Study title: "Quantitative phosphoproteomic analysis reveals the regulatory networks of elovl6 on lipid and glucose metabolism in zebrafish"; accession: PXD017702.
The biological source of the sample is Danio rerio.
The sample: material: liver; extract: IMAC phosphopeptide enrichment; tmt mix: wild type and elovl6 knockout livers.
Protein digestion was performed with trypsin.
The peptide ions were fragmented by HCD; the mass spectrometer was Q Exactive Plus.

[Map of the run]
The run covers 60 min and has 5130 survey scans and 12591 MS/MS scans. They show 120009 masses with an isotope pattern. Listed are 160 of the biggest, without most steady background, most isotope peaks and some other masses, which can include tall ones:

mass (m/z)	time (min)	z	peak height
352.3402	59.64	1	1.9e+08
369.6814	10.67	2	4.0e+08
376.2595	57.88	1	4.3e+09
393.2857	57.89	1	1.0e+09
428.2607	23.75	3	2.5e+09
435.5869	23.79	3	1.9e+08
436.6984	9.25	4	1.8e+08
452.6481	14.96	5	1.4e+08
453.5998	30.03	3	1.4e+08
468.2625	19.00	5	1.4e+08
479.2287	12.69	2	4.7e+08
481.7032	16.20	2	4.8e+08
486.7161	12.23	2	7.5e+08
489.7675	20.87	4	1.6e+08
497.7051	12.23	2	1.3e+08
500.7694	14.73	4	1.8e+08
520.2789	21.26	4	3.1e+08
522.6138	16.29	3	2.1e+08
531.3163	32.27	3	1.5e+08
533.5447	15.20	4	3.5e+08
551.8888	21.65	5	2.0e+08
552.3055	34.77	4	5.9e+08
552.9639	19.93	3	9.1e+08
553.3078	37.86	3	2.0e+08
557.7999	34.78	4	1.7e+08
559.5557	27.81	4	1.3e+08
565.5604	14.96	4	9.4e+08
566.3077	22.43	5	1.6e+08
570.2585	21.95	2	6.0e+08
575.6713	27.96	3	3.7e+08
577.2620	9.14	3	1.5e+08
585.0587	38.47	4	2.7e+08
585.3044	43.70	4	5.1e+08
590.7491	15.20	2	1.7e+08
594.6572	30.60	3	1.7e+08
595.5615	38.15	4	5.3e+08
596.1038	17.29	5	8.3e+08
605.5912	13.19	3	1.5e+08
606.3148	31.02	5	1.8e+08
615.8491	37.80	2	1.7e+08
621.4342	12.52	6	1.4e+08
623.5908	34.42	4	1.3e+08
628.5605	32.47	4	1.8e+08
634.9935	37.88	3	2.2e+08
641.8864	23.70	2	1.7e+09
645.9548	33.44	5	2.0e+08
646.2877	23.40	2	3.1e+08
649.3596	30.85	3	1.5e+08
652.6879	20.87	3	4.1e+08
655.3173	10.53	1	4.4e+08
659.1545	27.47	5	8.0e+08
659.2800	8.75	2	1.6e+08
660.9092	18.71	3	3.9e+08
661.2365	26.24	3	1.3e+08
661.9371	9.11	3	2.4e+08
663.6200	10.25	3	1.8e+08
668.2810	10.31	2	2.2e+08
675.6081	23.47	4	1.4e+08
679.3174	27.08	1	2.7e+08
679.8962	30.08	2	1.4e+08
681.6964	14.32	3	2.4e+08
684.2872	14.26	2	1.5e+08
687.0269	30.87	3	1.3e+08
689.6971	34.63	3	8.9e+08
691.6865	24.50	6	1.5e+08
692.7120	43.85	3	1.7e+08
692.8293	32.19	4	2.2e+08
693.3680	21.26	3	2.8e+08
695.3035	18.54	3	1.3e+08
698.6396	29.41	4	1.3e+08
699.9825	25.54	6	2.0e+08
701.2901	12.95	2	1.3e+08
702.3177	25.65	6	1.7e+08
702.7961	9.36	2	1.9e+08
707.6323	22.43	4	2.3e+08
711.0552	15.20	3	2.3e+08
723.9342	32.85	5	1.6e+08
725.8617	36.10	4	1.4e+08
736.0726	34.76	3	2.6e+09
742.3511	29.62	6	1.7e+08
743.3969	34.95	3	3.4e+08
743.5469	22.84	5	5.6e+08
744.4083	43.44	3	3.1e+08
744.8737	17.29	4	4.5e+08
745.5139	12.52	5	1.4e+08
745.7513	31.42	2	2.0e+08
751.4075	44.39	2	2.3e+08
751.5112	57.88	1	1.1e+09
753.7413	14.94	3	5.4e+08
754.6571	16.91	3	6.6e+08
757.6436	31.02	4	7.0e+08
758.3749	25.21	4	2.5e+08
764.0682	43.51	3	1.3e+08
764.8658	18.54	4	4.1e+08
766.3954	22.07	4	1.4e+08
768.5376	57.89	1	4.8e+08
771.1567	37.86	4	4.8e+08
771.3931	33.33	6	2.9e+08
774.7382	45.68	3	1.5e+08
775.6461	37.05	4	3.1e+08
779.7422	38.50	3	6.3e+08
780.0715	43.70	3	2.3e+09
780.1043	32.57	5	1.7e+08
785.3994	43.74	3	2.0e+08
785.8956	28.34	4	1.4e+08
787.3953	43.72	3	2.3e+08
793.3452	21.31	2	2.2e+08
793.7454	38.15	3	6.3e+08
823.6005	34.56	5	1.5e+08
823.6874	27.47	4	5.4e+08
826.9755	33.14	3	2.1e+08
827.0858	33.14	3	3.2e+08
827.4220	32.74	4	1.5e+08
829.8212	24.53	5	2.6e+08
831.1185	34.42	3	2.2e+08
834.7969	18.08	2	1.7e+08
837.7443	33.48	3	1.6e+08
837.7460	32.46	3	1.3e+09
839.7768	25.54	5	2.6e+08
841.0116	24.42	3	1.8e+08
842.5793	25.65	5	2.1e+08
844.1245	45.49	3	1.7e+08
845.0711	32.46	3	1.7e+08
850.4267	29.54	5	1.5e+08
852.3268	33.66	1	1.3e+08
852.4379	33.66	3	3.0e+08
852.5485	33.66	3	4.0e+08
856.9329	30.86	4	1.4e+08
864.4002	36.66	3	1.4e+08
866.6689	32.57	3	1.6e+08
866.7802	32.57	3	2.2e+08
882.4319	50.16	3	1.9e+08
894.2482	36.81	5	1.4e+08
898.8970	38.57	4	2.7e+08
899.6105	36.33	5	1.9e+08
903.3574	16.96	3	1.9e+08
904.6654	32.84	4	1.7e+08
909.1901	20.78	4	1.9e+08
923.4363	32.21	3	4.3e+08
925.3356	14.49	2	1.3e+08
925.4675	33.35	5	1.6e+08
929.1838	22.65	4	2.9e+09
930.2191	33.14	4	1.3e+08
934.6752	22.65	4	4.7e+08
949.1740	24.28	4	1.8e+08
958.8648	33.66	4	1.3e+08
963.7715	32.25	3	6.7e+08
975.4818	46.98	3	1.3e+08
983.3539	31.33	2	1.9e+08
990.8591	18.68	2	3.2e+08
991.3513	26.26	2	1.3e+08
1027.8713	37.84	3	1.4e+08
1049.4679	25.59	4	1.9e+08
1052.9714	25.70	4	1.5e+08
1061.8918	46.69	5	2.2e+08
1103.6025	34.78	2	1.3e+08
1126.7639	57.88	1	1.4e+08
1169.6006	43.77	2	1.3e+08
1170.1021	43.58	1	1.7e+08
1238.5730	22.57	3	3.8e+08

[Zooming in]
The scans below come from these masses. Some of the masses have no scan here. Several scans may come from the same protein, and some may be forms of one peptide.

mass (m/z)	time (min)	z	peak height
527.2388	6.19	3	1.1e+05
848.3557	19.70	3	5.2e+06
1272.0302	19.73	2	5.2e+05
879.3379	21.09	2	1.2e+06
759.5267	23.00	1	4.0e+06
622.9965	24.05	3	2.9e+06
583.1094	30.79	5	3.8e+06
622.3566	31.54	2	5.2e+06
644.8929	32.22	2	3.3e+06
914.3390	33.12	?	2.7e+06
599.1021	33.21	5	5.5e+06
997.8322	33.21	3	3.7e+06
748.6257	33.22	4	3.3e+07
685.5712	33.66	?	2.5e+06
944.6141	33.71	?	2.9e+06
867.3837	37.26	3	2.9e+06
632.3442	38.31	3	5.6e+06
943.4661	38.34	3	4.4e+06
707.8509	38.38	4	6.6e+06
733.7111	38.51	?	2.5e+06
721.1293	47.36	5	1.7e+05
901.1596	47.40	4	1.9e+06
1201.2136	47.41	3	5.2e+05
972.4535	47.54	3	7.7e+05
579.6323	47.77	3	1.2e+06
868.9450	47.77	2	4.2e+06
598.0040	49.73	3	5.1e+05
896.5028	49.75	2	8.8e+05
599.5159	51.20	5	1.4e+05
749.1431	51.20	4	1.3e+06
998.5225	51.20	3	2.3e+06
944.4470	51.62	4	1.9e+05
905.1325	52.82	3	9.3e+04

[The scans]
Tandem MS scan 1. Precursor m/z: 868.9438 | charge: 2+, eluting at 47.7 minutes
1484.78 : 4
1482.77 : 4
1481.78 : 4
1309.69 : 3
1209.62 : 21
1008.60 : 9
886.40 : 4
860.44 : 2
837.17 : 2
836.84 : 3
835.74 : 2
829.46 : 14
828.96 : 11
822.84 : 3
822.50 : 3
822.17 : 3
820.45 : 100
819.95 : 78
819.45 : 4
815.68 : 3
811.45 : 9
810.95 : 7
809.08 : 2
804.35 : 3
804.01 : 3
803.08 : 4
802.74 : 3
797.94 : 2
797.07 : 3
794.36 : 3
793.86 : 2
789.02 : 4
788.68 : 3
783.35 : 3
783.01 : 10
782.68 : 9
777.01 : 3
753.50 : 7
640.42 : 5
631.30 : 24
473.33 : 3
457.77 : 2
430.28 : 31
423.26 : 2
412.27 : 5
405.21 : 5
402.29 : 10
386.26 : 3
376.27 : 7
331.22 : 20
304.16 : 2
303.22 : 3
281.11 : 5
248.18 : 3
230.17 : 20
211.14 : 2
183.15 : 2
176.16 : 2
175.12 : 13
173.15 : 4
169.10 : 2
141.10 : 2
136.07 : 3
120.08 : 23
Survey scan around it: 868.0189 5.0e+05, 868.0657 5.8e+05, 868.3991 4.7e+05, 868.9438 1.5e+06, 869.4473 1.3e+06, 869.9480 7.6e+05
Assignments: 175.12 y1 | 183.15 int PL-28 | 211.14 int PL | 230.17 tag ion | 303.22 a1 | 304.16 y2 | 331.22 b1 | 402.29 a2 | 405.21 y3 | 412.27 b2-18 | 430.28 b2 | 631.30 y5 | 640.42 b4 | 753.50 b5 | 819.95 precursor-98^2 | 820.45 precursor-98^2 M+1 | 886.40 y7-98 | 1008.60 b7-98 | 1209.62 y10-98
What it could be: {"(tmt)-TVPLLWS(ph)PETER": "99%"}
From: Nuclear pore complex protein Nup153 (nup153, A0A0R4IVZ0)

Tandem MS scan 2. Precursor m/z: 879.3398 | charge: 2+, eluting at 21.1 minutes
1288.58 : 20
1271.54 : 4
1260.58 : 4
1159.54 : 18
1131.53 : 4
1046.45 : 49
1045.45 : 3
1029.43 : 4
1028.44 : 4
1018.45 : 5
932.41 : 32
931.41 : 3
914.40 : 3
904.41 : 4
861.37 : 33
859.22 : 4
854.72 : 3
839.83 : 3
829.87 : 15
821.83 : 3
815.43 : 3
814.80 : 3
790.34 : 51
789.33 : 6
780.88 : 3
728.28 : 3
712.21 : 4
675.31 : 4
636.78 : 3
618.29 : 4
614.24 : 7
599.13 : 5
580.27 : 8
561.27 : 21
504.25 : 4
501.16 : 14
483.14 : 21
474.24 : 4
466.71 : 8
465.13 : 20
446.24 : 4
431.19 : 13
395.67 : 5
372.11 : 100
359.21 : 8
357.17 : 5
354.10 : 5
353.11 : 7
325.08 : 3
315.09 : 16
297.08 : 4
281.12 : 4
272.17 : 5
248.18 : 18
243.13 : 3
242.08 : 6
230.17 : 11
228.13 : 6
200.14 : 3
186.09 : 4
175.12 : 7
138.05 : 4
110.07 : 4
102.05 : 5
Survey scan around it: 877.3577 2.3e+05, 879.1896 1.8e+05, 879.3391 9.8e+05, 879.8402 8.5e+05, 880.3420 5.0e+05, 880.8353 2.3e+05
Assignments: nothing assigned
What it could be: none found

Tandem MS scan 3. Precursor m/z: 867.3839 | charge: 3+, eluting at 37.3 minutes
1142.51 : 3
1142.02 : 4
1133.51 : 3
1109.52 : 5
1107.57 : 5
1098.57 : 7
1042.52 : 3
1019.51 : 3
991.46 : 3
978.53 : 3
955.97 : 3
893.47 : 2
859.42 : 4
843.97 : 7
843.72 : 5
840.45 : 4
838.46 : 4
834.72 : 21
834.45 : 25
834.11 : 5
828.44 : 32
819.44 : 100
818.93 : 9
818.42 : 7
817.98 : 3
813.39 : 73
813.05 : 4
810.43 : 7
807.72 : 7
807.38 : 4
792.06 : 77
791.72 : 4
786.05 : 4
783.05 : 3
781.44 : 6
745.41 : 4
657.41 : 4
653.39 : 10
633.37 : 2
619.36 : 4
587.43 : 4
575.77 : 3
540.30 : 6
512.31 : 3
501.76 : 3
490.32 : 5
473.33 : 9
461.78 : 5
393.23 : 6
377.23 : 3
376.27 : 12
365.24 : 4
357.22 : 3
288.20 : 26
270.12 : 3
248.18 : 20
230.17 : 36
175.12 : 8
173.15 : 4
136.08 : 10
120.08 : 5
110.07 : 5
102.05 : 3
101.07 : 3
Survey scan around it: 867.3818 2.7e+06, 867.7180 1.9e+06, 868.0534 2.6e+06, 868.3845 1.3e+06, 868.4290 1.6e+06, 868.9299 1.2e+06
Assignments: 101.07 imm(Q) | 120.08 imm(F) | 136.08 imm(Y) | 175.12 y1 | 230.17 tag ion | 357.22 y3-98 | 365.24 a1 | 393.23 b1 | 512.31 a2 | 540.30 b2 | 575.77 y10-98^2 | 653.39 b3 | 745.41 y6-98 | 781.44 b4 | 834.72 precursor-98^3 | 838.46 b5 | 1042.52 b7
What it could be: {"(tmt)-YFIQGM(ox)GYM(ox)ASSC(cam)MTRLS(ph)R": "70%", "(tmt)-YFIQGM(ox)GYM(ox)ASSC(cam)MT(ph)RLSR": "10%", "(tmt)-YFIQGM(ox)GYM(ox)AS(ph)SC(cam)MTRLSR": "5%", "(tmt)-YFIQGM(ox)GYM(ox)ASS(ph)C(cam)MTRLSR": "5%"}
From: Protein NDRG2 (ndrg2, Q5PR98)

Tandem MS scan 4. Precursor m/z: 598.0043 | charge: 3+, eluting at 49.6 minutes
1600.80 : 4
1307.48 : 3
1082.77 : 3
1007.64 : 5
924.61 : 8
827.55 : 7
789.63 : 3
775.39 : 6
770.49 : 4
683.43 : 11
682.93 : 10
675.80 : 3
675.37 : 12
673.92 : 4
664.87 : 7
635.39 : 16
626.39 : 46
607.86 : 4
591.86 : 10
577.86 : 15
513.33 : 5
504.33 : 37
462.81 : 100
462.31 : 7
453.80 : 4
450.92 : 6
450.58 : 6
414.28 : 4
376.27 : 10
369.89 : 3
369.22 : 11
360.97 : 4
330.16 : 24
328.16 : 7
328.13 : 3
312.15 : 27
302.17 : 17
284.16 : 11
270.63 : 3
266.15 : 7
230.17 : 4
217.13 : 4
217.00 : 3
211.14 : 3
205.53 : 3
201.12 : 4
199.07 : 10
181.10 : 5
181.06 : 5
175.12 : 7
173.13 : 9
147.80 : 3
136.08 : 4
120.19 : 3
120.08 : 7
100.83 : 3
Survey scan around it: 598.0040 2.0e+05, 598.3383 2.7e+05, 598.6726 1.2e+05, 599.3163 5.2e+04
Assignments: 120.08 imm(F) | 173.13 int SI-28 | 175.12 y1 | 199.07 b2-18 | 201.12 int SI | 211.14 int LP | 230.17 tag ion | 302.17 a3 | 312.15 b3-18 | 330.16 b3 | 414.28 y5^2 | 462.81 y6^2 | 504.33 y7-98^2 | 577.86 y8-98^2 | 626.39 y9-98^2 | 675.37 y9^2 | 682.93 y10-98^2 | 683.43 y10-98^2 M+1 | 827.55 y5 | 924.61 y6 | 1007.64 y7-98
What it could be: {"(ac)-SSILPFT(ph)PPVVK(tmt)R": "99%"}
From: Mothers against decapentaplegic homolog 2 (smad2, Q9I9P9)

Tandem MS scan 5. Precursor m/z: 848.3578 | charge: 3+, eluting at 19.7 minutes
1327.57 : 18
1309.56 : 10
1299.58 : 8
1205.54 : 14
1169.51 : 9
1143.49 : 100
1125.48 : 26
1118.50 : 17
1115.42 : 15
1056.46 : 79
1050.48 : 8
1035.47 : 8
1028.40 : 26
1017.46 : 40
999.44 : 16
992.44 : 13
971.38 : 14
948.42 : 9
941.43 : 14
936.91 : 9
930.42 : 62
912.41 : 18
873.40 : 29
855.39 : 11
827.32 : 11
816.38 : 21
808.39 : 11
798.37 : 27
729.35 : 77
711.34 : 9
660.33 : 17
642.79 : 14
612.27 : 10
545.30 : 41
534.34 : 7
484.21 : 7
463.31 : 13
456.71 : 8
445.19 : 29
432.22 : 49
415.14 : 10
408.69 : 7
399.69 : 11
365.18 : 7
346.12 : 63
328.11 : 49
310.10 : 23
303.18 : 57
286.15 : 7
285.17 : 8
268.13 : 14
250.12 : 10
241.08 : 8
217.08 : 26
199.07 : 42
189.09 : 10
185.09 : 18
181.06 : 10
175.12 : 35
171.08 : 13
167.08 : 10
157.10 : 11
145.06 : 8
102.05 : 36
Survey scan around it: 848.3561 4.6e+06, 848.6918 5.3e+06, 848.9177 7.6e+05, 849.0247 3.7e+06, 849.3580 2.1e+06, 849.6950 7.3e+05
Assignments: 102.05 a1 | 145.06 int SG | 157.10 int SP-28 | 167.08 int SP-18 | 175.12 y1 | 185.09 int SP | 189.09 a2 | 199.07 b2-18 | 217.08 b2 | 285.17 y2-18 | 286.15 y2-17 | 303.18 y2 | 328.11 b3-18 | 346.12 b3 | 365.18 b6^2 | 408.69 y7-98^2 | 415.14 int PDDS | 432.22 y3 | 445.19 b4 | 484.21 int RPDD | 545.30 y4 | 660.33 y5 | 711.34 b6-18 | 729.35 b6 | 808.39 b7-18 | 816.38 y7-98 | 827.32 y6 | 873.40 y8-98 | 930.42 y9-98 | 936.91 y18-98^2 | 941.43 b8 | 971.38 y8 | 1017.46 y10-98 | 1028.40 y9 | 1050.48 y20-98^2 | 1056.46 b9 | 1118.50 y11-98 | 1125.48 b10-18 | 1143.49 b10 | 1205.54 y12-98 | 1299.58 a12 | 1309.56 b12-18 | 1327.57 b12
What it could be: {"(ac)-SSEVQRPDDSPSTSGGSS(ph)DIEQR": "95%", "(ac)-SSEVQRPDDSPSTSGGS(ph)SDIEQR": "5%"}
From: E2 ubiquitin-conjugating enzyme (ube2e2, Q6DG68)

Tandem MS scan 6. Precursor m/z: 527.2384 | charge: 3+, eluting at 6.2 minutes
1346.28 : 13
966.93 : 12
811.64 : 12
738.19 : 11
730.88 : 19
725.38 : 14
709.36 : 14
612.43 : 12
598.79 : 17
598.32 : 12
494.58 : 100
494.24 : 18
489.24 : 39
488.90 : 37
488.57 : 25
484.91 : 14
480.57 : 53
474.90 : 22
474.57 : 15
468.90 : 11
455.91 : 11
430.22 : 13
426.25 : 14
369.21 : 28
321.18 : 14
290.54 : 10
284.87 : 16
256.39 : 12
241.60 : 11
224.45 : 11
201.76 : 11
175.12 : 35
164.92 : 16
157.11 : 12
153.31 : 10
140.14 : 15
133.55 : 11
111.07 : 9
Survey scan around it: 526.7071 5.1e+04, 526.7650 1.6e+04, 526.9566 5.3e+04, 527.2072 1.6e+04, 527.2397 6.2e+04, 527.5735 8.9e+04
Assignments: nothing assigned
What it could be: unknown

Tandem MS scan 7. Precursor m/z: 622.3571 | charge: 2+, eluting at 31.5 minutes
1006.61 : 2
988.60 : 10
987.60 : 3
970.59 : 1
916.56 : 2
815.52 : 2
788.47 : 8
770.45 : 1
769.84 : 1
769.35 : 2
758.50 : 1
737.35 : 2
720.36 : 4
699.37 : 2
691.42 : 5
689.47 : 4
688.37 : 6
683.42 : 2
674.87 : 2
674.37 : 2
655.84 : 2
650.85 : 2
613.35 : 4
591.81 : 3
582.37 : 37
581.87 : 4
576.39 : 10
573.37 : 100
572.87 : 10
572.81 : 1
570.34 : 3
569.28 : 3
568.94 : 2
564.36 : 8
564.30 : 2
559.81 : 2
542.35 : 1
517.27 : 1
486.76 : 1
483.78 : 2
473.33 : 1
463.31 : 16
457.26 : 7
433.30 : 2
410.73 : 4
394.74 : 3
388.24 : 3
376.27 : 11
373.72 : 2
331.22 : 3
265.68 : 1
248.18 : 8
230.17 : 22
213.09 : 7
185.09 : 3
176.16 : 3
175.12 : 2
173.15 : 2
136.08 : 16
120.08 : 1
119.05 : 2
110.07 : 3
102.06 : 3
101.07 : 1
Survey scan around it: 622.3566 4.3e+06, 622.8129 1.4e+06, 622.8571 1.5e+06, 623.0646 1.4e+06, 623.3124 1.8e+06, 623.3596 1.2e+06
Assignments: 230.17 tag ion | 331.22 b1 | 376.27 y1 | 388.24 b2 | 463.31 y2 | 570.34 b4-98 | 573.37 precursor-98^2 | 576.39 y3 | 613.35 precursor-18^2 | 683.42 b5-98 | 689.47 y4 | 758.50 y5-98 | 770.45 b6-98 | 815.52 y6-98
What it could be: {"(tmt)-TGS(ph)ILSK(tmt)": "98%"}
From: Rho guanine nucleotide exchange factor 12 isoform X1 (arhgef12b, A0A8M3ASS4)

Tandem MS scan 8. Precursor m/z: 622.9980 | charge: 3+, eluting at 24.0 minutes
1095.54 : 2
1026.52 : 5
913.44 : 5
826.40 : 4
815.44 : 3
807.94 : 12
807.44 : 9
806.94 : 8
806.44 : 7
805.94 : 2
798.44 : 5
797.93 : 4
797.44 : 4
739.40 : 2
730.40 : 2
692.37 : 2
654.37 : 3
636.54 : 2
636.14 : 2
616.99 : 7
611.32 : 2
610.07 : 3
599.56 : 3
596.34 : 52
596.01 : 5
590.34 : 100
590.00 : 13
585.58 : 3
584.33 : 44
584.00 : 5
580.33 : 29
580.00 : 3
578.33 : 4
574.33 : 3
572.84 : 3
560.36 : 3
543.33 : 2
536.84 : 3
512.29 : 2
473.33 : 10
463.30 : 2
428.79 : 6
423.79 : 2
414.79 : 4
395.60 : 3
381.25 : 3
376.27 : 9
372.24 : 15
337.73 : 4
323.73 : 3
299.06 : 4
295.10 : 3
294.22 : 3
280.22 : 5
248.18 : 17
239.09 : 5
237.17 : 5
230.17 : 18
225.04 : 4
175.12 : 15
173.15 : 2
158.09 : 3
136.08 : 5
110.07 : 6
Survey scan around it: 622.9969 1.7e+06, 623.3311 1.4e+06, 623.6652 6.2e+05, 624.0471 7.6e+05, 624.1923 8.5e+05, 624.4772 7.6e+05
Assignments: 136.08 imm(Y) | 158.09 y1-17 | 175.12 y1 | 230.17 tag ion | 294.22 b1^2 | 337.73 b2^2 | 372.24 b3-98^2 | 428.79 b4-98^2 | 512.29 b5-18^2 | 572.84 b7-98^2 | 590.34 precursor-98^3 | 616.99 precursor-18^3 | 654.37 b8-98^2 | 826.40 y7 | 913.44 y8 | 1026.52 y9 | 1095.54 y10-98
What it could be: {"(tmt)-K(tmt)SS(ph)ISSNYTSVR": "95%"}
From: Protein MTSS 1 isoform X1 (mtss1, A0AB32TQT7)

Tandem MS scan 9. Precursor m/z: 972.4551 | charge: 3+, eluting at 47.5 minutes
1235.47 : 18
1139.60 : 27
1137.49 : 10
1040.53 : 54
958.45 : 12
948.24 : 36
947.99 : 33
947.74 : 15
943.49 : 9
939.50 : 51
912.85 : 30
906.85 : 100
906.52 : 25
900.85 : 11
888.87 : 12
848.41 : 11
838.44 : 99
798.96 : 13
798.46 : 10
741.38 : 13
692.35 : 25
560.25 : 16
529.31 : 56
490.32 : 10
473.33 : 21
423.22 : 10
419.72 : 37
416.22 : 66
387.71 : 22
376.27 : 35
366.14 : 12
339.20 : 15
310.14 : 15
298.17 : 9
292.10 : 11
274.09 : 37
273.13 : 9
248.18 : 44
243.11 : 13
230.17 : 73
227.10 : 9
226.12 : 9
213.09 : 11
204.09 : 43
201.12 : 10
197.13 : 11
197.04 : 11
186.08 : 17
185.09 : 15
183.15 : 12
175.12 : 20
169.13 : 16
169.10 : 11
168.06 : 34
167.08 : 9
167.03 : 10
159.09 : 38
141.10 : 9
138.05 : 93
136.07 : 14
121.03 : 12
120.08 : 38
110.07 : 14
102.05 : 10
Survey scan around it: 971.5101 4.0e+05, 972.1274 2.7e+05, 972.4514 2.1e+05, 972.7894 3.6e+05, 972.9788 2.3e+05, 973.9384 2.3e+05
Assignments: 120.08 imm(F) | 159.09 imm(W) | 175.12 y1 | 230.17 tag ion | 310.14 int PPD | 416.22 y4 | 419.72 y8^2 | 423.22 int PPDI | 529.31 y5 | 692.35 b4 | 741.38 y7 | 838.44 y8 | 848.41 b6-98 | 1040.53 y10 | 1137.49 b9-98 | 1139.60 y11 | 1235.47 b9
What it could be: {"(tmt)-SFNNS(ph)SSSDLQNWVTTPPDIPGSR": "65%", "(tmt)-SFNNSS(ph)SSDLQNWVTTPPDIPGSR": "15%", "(tmt)-SFNNSSS(ph)SDLQNWVTTPPDIPGSR": "5%"}
From: Mitochondrial outer membrane protein SLC25A46 (slc25a46, Q6DGU5)

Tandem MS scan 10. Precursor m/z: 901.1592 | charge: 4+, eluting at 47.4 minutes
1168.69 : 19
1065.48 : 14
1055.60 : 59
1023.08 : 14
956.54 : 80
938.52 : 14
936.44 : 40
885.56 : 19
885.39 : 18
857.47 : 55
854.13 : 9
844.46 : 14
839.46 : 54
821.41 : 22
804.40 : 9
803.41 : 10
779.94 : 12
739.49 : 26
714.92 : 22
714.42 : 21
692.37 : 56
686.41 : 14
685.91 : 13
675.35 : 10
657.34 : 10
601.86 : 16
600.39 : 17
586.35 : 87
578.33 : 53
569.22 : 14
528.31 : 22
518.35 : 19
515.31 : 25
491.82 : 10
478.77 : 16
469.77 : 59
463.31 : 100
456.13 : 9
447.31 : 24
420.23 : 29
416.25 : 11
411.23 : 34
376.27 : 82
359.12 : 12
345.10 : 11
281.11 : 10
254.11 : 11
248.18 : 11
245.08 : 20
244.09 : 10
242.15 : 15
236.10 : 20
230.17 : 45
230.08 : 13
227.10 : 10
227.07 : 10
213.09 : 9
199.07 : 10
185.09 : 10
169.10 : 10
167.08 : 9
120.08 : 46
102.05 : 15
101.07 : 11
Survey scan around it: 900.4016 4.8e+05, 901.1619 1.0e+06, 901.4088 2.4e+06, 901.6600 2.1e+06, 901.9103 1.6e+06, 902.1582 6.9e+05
Assignments: 101.07 imm(Q) | 102.05 imm(E) | 167.08 int PS-18 | 169.10 int AP | 185.09 int PS | 227.07 int DE-18 | 230.08 int DN | 230.17 tag ion | 242.15 int LQ | 244.09 int QD | 245.08 int DE | 345.10 int DDN | 359.12 int QDD | 376.27 y1 | 416.25 b1 | 463.31 y2 | 515.31 b2 | 578.33 y3 | 586.35 b3 | 675.35 y4-17 | 692.37 y4 | 803.41 y5-18 | 804.40 y5-17 | 821.41 y5 | 839.46 b6-18 | 857.47 b6 | 936.44 y6 | 938.52 b7-18 | 956.54 b7 | 1055.60 b8 | 1065.48 y7 | 1168.69 b9
What it could be: {"(tmt)-WVAPSSVVLQDDNLNDEDT(ph)EEDENDSK(tmt)": "99%"}
From: Exosome complex exonuclease RRP44 (dis3, A0A8M9Q0K2)

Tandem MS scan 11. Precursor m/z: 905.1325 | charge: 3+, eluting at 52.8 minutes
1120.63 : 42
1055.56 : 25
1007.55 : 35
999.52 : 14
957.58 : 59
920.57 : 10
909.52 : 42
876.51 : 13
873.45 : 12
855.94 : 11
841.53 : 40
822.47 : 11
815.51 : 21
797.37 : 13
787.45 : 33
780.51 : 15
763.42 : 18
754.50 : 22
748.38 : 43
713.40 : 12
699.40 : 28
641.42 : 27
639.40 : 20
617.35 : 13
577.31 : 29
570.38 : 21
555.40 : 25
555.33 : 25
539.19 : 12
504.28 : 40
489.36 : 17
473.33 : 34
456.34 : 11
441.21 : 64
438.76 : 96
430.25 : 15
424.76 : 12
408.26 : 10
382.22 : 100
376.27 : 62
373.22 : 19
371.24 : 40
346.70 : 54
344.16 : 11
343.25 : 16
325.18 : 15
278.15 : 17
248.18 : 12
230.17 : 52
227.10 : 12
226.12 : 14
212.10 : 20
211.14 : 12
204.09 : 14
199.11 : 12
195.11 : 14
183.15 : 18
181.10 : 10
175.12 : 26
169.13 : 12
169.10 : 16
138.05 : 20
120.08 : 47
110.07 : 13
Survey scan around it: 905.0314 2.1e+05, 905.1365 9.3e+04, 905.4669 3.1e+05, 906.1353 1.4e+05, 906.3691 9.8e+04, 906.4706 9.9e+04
Assignments: 110.07 imm(H) | 175.12 y1 | 183.15 int IP-28 | 195.11 int PP | 211.14 int IP | 230.17 tag ion | 343.25 b1 | 346.70 b4^2 | 371.24 y3 | 382.22 b5^2 | 438.76 b6^2 | 504.28 b7^2 | 539.19 int PPYT(ph) | 555.33 b3 | 748.38 y13-98^2 | 763.42 b5 | 797.37 y13^2 | 876.51 b6 | 957.58 y9-98 | 1007.55 b7 | 1055.56 y9 | 1120.63 b8
What it could be: {"(tmt)-LPDHAIMIPPYT(ph)PPPILS(ph)PVR": "85%", "(tmt)-LPDHAIMIPPY(ph)TPPPILS(ph)PVR": "15%"}
From: Mitotic deacetylase associated SANT domain protein a isoform X1 (mideasa, A0AC58I4Q4)

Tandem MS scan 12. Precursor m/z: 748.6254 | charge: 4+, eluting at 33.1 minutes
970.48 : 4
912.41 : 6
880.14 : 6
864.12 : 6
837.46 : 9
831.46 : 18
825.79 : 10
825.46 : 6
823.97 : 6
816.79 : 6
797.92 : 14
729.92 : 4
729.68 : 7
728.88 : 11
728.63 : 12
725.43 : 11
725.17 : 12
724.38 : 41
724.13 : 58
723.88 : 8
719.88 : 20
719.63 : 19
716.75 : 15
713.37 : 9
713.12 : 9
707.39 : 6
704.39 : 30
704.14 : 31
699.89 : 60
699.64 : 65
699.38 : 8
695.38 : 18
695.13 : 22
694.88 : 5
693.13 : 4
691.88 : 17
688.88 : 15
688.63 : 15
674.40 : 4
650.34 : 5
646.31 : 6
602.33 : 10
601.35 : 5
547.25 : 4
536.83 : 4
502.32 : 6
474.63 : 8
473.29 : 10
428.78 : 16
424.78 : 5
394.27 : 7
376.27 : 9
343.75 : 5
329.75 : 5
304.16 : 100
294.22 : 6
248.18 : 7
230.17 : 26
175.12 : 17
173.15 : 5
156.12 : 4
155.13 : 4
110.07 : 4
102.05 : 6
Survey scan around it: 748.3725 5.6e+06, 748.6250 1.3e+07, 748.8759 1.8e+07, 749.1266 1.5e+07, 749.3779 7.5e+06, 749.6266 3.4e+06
Assignments: 102.05 imm(E) | 110.07 imm(H) | 175.12 y1 | 230.17 tag ion | 294.22 b1^2 | 304.16 y2 | 343.75 b2^2 | 394.27 b3^2 | 428.78 b4-98^2 | 502.32 b5-98^2 | 547.25 y5 | 646.31 y6 | 650.34 b7-98^2 | 691.88 y10^2 | 699.38 int EPDK(tmt) | 724.13 precursor-98^4 | 724.38 precursor-98^4 M+1 | 797.92 y12^2 | 912.41 y8 | 970.48 y15-98^2
What it could be: {"(tmt)-K(tmt)VTS(ph)FS(ph)EPDK(tmt)IHEVGADER": "95%"}
From: Protein Shroom2 isoform X1 (shroom2a, A0A8M6YZQ7)

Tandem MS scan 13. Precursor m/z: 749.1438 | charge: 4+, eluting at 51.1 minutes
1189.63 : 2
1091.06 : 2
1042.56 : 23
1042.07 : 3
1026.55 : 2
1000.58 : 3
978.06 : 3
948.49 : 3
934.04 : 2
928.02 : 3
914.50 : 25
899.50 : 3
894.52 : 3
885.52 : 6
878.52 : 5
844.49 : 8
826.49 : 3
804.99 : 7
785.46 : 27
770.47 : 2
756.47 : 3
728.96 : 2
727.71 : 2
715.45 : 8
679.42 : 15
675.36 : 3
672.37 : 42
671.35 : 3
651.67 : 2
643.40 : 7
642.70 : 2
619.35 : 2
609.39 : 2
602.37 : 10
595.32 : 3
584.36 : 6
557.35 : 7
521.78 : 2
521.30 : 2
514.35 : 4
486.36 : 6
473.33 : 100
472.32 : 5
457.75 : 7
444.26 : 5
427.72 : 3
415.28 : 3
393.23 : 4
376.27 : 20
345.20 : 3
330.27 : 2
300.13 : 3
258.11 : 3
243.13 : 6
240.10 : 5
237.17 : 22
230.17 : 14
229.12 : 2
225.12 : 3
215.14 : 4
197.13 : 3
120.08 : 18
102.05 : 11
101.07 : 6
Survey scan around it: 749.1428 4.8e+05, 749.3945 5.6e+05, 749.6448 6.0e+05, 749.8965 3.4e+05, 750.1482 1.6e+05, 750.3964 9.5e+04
Assignments: 101.07 imm(Q) | 102.05 imm(E) | 120.08 imm(F) | 215.14 int IE-28 | 225.12 int IE-18 | 229.12 int LD | 230.17 tag ion | 237.17 y2^2 | 240.10 int EQ-18 | 243.13 int IE | 258.11 int EQ | 345.20 b1 | 376.27 y1 | 415.28 int K(tmt)G | 444.26 b2 | 473.33 y2 | 514.35 int VK(tmt)G | 557.35 b3 | 584.36 y3-18 | 602.37 y3 | 643.40 int K(tmt)GVE | 672.37 b4 | 679.42 y8^2 | 715.45 y4 | 728.96 y9^2 | 770.47 y10-98^2 | 785.46 b5 | 826.49 y5-18 | 844.49 y5 | 914.50 b6 | 948.49 b12-98^2 | 1000.58 y7 | 1026.55 b14-98^2 | 1042.56 b7 | 1091.06 b15-98^2 | 1189.63 b8
What it could be: {"(tmt)-DVLDIEQFS(ph)T(ph)VK(tmt)GVELEPK(tmt)": "99%"}
From: a variant or close relative of G protein-coupled receptor kinase (grk5l, A0A8M2BEP6)

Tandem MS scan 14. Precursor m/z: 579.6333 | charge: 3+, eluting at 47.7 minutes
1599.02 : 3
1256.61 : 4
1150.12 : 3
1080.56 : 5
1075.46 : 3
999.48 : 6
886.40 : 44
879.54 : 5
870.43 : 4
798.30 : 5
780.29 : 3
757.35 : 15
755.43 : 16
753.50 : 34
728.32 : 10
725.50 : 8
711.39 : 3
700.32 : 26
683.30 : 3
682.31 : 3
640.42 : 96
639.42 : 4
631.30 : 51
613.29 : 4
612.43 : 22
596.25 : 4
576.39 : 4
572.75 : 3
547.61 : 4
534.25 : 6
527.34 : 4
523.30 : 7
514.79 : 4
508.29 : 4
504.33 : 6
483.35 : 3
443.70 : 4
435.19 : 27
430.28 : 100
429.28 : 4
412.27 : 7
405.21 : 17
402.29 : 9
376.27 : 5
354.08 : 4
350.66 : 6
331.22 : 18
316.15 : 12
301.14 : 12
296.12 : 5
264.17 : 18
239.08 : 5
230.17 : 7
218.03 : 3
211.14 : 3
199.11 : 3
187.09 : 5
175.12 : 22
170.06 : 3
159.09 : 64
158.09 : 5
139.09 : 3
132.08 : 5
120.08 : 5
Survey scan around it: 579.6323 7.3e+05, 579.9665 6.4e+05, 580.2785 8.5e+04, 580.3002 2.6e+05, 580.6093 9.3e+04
Same neutral mass as scan 1, at another charge and at about the same time. Shared peaks include that scan's b1, b2, b4, b5, y1, y3 and y5.
Assignments: 158.09 y1-17 | 159.09 imm(W) | 175.12 y1 | 211.14 int PL | 230.17 tag ion | 316.15 y5^2 | 331.22 b1 | 350.66 y6-98^2 | 354.08 int WS(ph) | 402.29 a2 | 405.21 y3 | 412.27 b2-18 | 430.28 b2 | 443.70 y7-98^2 | 527.34 b3 | 534.25 y4 | 612.43 a4 | 613.29 y5-18 | 631.30 y5 | 640.42 b4 | 700.32 y6-98 | 725.50 a5 | 753.50 b5 | 780.29 y6-18 | 798.30 y6 | 886.40 y7-98 | 999.48 y8-98
What it could be: {"(tmt)-TVPLLWS(ph)PETER": "99%"}
From: Nuclear pore complex protein Nup153 (nup153, A0A0R4IVZ0)

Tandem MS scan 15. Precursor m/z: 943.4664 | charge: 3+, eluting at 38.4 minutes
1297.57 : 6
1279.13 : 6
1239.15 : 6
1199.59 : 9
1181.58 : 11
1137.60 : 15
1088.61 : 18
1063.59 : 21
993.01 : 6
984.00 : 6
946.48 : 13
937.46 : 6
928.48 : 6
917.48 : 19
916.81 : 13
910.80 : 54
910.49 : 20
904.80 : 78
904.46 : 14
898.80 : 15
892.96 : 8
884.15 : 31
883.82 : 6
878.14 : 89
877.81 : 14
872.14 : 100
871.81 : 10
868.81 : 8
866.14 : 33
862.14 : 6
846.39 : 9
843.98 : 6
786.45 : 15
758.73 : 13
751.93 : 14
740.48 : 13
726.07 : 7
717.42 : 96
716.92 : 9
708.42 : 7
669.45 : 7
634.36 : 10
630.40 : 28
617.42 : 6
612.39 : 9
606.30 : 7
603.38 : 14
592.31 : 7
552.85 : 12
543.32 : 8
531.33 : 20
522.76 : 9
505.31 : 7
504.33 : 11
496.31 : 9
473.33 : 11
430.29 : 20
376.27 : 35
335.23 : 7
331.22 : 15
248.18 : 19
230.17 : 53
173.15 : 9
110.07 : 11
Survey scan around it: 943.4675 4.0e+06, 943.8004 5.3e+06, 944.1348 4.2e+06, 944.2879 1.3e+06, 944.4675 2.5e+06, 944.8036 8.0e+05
Assignments: 230.17 tag ion | 331.22 b1 | 376.27 y1 | 430.29 b2 | 496.31 y4^2 | 505.31 y2 | 531.33 b3 | 552.85 y5^2 | 603.38 y6^2 | 612.39 b4-18 | 630.40 b4 | 634.36 y3 | 708.42 y8-18^2 | 717.42 y8^2 | 751.93 y9-98^2 | 786.45 b6-98 | 843.98 y11-98^2 | 892.96 y11^2 | 910.80 precursor-98^3 | 937.46 precursor-18^3 | 946.48 b7-98 | 1297.57 b10-98
What it could be: {"(tmt)-TVTVS(ph)SC(cam)PSS(ph)PMTLK(tmt)EEK(tmt)": "80%", "(tmt)-TVTVSS(ph)C(cam)PSS(ph)PMTLK(tmt)EEK(tmt)": "10%"}
From: Uncharacterized protein znf271 isoform X2 (znf271, A0AC58IT98)

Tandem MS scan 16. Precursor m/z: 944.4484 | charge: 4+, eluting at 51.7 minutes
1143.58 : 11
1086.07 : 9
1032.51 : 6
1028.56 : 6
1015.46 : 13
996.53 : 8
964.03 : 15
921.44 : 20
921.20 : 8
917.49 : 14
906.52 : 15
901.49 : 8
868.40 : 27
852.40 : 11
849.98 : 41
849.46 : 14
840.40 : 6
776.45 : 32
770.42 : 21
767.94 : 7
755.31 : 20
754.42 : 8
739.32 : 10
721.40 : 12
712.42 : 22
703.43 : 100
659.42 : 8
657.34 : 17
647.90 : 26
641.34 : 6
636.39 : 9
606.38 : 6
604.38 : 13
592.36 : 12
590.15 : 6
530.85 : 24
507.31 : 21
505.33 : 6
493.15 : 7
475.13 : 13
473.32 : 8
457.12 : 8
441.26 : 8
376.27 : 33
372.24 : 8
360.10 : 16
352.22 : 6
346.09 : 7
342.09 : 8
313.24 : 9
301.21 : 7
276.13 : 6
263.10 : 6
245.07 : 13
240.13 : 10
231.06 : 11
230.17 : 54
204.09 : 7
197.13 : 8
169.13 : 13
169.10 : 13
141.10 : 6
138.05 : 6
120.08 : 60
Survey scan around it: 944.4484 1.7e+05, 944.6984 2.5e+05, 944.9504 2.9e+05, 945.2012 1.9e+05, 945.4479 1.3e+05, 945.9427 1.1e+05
Assignments: 120.08 imm(F) | 169.13 int PV-28 | 197.13 int PV | 230.17 tag ion | 231.06 int DD | 245.07 int DE | 263.10 int FD | 276.13 int FQ | 301.21 b1 | 342.09 int DDE-18 | 346.09 int DDD | 352.22 y4^2 | 360.10 int DDE | 372.24 b2 | 376.27 y1 | 441.26 b3-98 | 475.13 int DDDE | 493.15 int FDDD | 505.33 int FK(tmt) | 507.31 y2 | 530.85 y5^2 | 592.36 int SFK(tmt) | 604.38 y6^2 | 606.38 y3 | 647.90 y7^2 | 657.34 b5-98 | 703.43 y4 | 712.42 y8^2 | 721.40 int ESFK(tmt) | 755.31 b5 | 767.94 y9-17^2 | 770.42 b6-98 | 776.45 y9^2 | 840.40 a6 | 849.98 y10^2 | 868.40 b6 | 906.52 y11^2 | 917.49 b7-98 | 964.03 y12^2 | 1015.46 b7 | 1028.56 y13^2 | 1032.51 b8-98 | 1086.07 y14^2 | 1143.58 y15^2
What it could be: {"(tmt)-AAS(ph)SELFDDDEDDEDLFQESFK(tmt)PVMK(tmt)": "80%", "(tmt)-AASS(ph)ELFDDDEDDEDLFQESFK(tmt)PVMK(tmt)": "20%"}
From: Sorting nexin-1 (snx1a, B3DKJ3)

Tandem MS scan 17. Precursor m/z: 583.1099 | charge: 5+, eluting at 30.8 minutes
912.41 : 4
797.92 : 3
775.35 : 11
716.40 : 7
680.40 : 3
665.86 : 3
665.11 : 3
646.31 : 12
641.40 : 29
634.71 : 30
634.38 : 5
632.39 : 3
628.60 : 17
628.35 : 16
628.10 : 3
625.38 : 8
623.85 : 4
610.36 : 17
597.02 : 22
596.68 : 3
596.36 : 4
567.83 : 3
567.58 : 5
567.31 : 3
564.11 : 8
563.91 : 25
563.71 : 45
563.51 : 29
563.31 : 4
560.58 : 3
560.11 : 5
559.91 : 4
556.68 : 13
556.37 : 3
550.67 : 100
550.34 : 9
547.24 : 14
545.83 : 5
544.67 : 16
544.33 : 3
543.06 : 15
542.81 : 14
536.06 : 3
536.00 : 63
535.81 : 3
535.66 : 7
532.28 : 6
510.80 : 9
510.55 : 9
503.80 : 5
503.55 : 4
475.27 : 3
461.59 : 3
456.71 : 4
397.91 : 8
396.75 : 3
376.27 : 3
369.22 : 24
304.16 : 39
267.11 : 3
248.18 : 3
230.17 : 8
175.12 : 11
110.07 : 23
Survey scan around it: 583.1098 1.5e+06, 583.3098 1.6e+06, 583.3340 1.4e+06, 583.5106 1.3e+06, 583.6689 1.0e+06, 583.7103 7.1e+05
Assignments: 110.07 imm(H) | 175.12 y1 | 230.17 tag ion | 304.16 y2 | 456.71 y8^2 | 461.59 y10^3 | 532.28 y12^3 | 545.83 b6-98^2 | 547.24 y5 | 563.51 precursor-98^5 | 563.71 precursor-98^5 M+1 | 563.91 precursor-98^5 M+2 | 564.11 precursor-98^5 M+3 | 610.36 b7-98^2 | 646.31 y6 | 716.40 b9-98^2 | 775.35 y7 | 797.92 y12^2 | 912.41 y8
What it could be: {"(tmt)-K(tmt)VTS(ph)FSEPDK(tmt)IHEVGADER": "40%", "(tmt)-K(tmt)VTSFS(ph)EPDK(tmt)IHEVGADER": "35%", "(tmt)-K(tmt)VT(ph)SFSEPDK(tmt)IHEVGADER": "20%"}
From: Protein Shroom2 isoform X1 (shroom2a, A0A8M6YZQ7)

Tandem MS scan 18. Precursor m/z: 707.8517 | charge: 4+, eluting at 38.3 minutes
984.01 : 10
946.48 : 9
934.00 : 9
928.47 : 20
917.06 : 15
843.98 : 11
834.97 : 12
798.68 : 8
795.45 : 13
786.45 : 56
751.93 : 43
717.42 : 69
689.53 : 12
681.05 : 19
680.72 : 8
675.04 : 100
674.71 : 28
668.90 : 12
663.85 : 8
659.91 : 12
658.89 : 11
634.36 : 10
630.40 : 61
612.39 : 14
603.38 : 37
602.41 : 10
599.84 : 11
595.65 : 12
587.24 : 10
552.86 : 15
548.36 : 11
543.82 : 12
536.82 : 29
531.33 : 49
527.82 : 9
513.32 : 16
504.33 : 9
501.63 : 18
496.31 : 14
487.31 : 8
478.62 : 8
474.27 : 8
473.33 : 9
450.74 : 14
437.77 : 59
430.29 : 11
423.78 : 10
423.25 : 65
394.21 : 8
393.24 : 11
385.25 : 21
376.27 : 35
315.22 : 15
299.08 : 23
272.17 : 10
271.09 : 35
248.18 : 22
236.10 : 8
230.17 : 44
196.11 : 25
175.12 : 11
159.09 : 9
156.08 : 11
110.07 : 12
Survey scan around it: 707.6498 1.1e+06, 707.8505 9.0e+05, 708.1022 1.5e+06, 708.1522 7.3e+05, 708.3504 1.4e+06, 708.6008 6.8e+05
Assignments: 230.17 tag ion | 376.27 y1 | 430.29 b2 | 478.62 y8^3 | 487.31 y2-18 | 496.31 y4^2 | 513.32 b3-18 | 531.33 b3 | 552.86 y5^2 | 595.65 y11^3 | 602.41 a4 | 603.38 y6^2 | 612.39 b4-18 | 630.40 b4 | 634.36 y3 | 668.90 y7^2 | 717.42 y8^2 | 751.93 y9-98^2 | 795.45 y10-98^2 | 843.98 y11-98^2 | 946.48 b7-98
What it could be: {"(tmt)-TVTVS(ph)SC(cam)PSS(ph)PMTLK(tmt)EEK(tmt)": "80%", "(tmt)-TVTVSS(ph)C(cam)PSS(ph)PMTLK(tmt)EEK(tmt)": "15%"}
From: Uncharacterized protein znf271 isoform X2 (znf271, A0AC58IT98)

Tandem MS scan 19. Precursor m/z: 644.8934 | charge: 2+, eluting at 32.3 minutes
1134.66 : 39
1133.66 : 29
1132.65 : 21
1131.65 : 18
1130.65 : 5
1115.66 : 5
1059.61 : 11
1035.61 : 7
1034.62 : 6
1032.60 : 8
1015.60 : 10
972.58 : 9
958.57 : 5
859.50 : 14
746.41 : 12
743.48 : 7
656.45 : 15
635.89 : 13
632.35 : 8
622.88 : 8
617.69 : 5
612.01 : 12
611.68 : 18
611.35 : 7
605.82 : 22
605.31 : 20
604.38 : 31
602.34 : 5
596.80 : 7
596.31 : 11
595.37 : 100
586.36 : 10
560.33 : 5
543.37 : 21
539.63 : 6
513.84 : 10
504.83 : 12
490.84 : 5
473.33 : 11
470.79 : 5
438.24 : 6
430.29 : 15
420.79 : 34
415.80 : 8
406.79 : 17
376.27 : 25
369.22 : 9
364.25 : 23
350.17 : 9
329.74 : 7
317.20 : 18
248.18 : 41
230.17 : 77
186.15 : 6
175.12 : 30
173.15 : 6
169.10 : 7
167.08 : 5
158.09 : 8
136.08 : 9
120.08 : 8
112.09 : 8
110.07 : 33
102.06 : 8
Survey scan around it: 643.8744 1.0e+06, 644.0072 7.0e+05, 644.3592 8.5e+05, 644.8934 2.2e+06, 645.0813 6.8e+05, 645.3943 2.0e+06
Assignments: 112.09 imm(R-17) | 158.09 y1-17 | 175.12 y1 | 230.17 tag ion | 317.20 b1 | 430.29 b2 | 543.37 b3 | 635.89 precursor-18^2 | 656.45 b4 | 743.48 b5 | 746.41 y7 | 859.50 y8 | 958.57 b7 | 972.58 y9 | 1015.60 b8
What it could be: {"(tmt)-SLLISNTGVR": "99%"}
From: WD repeat-containing protein 75 (wdr75, Q7ZVR1)

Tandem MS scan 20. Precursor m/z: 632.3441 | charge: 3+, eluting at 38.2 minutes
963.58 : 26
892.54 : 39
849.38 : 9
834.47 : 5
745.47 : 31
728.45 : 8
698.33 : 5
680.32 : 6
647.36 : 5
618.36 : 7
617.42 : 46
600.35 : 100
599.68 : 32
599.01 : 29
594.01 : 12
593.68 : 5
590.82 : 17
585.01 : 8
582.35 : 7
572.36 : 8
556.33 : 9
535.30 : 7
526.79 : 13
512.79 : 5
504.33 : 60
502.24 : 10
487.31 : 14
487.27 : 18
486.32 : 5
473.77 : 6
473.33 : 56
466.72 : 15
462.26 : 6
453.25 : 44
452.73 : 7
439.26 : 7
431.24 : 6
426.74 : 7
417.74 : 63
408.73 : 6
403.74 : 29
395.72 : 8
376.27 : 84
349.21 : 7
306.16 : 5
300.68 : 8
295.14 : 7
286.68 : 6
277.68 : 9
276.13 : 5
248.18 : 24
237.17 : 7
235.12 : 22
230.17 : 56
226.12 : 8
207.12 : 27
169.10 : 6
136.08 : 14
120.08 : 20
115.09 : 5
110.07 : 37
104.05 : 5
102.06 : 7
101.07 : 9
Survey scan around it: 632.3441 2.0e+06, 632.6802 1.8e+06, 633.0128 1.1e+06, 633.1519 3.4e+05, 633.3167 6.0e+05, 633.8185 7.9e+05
Assignments: 101.07 imm(Q) | 110.07 imm(H) | 120.08 imm(F) | 207.12 int PH-28 | 230.17 tag ion | 235.12 int PH | 276.13 int FQ | 306.16 int PHA | 376.27 y1 | 417.74 b6-98^2 | 453.25 b7-98^2 | 466.72 b6^2 | 486.32 y2-18 | 487.27 b3-98 | 487.31 y2-17 | 502.24 b7^2 | 504.33 y2 | 526.79 b8-98^2 | 590.82 b9-98^2 | 599.68 precursor-98^3 | 600.35 b4-98 | 617.42 y3 | 647.36 b10-98^2 | 680.32 b4-18 | 698.33 b4 | 728.45 y4-17 | 745.47 y4 | 834.47 b6-98 | 892.54 y5 | 963.58 y6
What it could be: {"(tmt)-S(ph)TSIPHAFQIQK(tmt)": "80%", "(tmt)-ST(ph)SIPHAFQIQK(tmt)": "10%", "(tmt)-STS(ph)IPHAFQIQK(tmt)": "5%"}
From: Protein Shroom1 (shroom1, A0A0R4ITP7)

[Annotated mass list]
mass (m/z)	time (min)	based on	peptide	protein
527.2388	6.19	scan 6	no label	-
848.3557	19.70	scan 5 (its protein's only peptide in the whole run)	(ac)-SSEVQRPDDSPSTSGGSS(ph)DIEQR (site uncertain)	ube2e2 (rests on one peptide)
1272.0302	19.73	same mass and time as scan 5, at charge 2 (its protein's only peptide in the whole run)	(ac)-SSEVQRPDDSPSTSGGSS(ph)DIEQR (site uncertain)	ube2e2 (rests on one peptide)
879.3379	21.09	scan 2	no label	-
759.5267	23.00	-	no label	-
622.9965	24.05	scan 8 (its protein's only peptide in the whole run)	(tmt)-K(tmt)SS(ph)ISSNYTSVR	mtss1 (rests on one peptide)
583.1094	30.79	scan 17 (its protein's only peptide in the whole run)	(tmt)-K(tmt)VTS(ph)FSEPDK(tmt)IHEVGADER (site uncertain)	shroom2a (rests on one peptide)
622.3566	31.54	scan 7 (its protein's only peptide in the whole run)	(tmt)-TGS(ph)ILSK(tmt)	arhgef12b (rests on one peptide)
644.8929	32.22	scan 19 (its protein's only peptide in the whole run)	(tmt)-SLLISNTGVR	wdr75 (rests on one peptide)
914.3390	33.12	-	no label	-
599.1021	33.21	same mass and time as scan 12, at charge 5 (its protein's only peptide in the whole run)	(tmt)-K(tmt)VTS(ph)FS(ph)EPDK(tmt)IHEVGADER	shroom2a (rests on one peptide)
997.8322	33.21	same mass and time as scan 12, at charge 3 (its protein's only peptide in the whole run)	(tmt)-K(tmt)VTS(ph)FS(ph)EPDK(tmt)IHEVGADER	shroom2a (rests on one peptide)
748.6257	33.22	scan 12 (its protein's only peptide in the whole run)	(tmt)-K(tmt)VTS(ph)FS(ph)EPDK(tmt)IHEVGADER	shroom2a (rests on one peptide)
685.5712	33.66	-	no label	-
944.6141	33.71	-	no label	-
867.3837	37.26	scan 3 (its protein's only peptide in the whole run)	(tmt)-YFIQGM(ox)GYM(ox)ASSC(cam)MTRLS(ph)R (site uncertain)	ndrg2 (rests on one peptide)
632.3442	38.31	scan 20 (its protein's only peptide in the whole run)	(tmt)-S(ph)TSIPHAFQIQK(tmt) (site uncertain)	shroom1 (rests on one peptide)
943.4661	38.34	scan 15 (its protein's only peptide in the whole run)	(tmt)-TVTVS(ph)SC(cam)PSS(ph)PMTLK(tmt)EEK(tmt) (site uncertain)	znf271 (rests on one peptide)
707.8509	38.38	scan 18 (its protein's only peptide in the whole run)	(tmt)-TVTVS(ph)SC(cam)PSS(ph)PMTLK(tmt)EEK(tmt) (site uncertain)	znf271 (rests on one peptide)
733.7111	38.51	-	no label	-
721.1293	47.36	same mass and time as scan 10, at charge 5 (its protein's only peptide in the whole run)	(tmt)-WVAPSSVVLQDDNLNDEDT(ph)EEDENDSK(tmt)	dis3 (rests on one peptide)
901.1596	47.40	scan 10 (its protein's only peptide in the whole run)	(tmt)-WVAPSSVVLQDDNLNDEDT(ph)EEDENDSK(tmt)	dis3 (rests on one peptide)
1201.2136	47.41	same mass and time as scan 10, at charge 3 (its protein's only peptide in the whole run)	(tmt)-WVAPSSVVLQDDNLNDEDT(ph)EEDENDSK(tmt)	dis3 (rests on one peptide)
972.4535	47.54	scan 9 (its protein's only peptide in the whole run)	(tmt)-SFNNS(ph)SSSDLQNWVTTPPDIPGSR (site uncertain)	slc25a46 (rests on one peptide)
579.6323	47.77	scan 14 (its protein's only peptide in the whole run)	(tmt)-TVPLLWS(ph)PETER	nup153 (rests on one peptide)
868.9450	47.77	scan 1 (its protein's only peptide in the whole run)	(tmt)-TVPLLWS(ph)PETER	nup153 (rests on one peptide)
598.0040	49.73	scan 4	(ac)-SSILPFT(ph)PPVVK(tmt)R	smad2
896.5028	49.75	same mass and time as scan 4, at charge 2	(ac)-SSILPFT(ph)PPVVK(tmt)R	smad2
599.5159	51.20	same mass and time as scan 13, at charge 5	(tmt)-DVLDIEQFS(ph)T(ph)VK(tmt)GVELEPK(tmt)	a variant or close relative of grk5l
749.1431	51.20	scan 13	(tmt)-DVLDIEQFS(ph)T(ph)VK(tmt)GVELEPK(tmt)	a variant or close relative of grk5l
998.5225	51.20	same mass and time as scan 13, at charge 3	(tmt)-DVLDIEQFS(ph)T(ph)VK(tmt)GVELEPK(tmt)	a variant or close relative of grk5l
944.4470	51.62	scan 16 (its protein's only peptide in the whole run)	(tmt)-AAS(ph)SELFDDDEDDEDLFQESFK(tmt)PVMK(tmt) (site uncertain)	snx1a (rests on one peptide)
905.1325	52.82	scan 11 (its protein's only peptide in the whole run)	(tmt)-LPDHAIMIPPYT(ph)PPPILS(ph)PVR (site uncertain)	mideasa (rests on one peptide)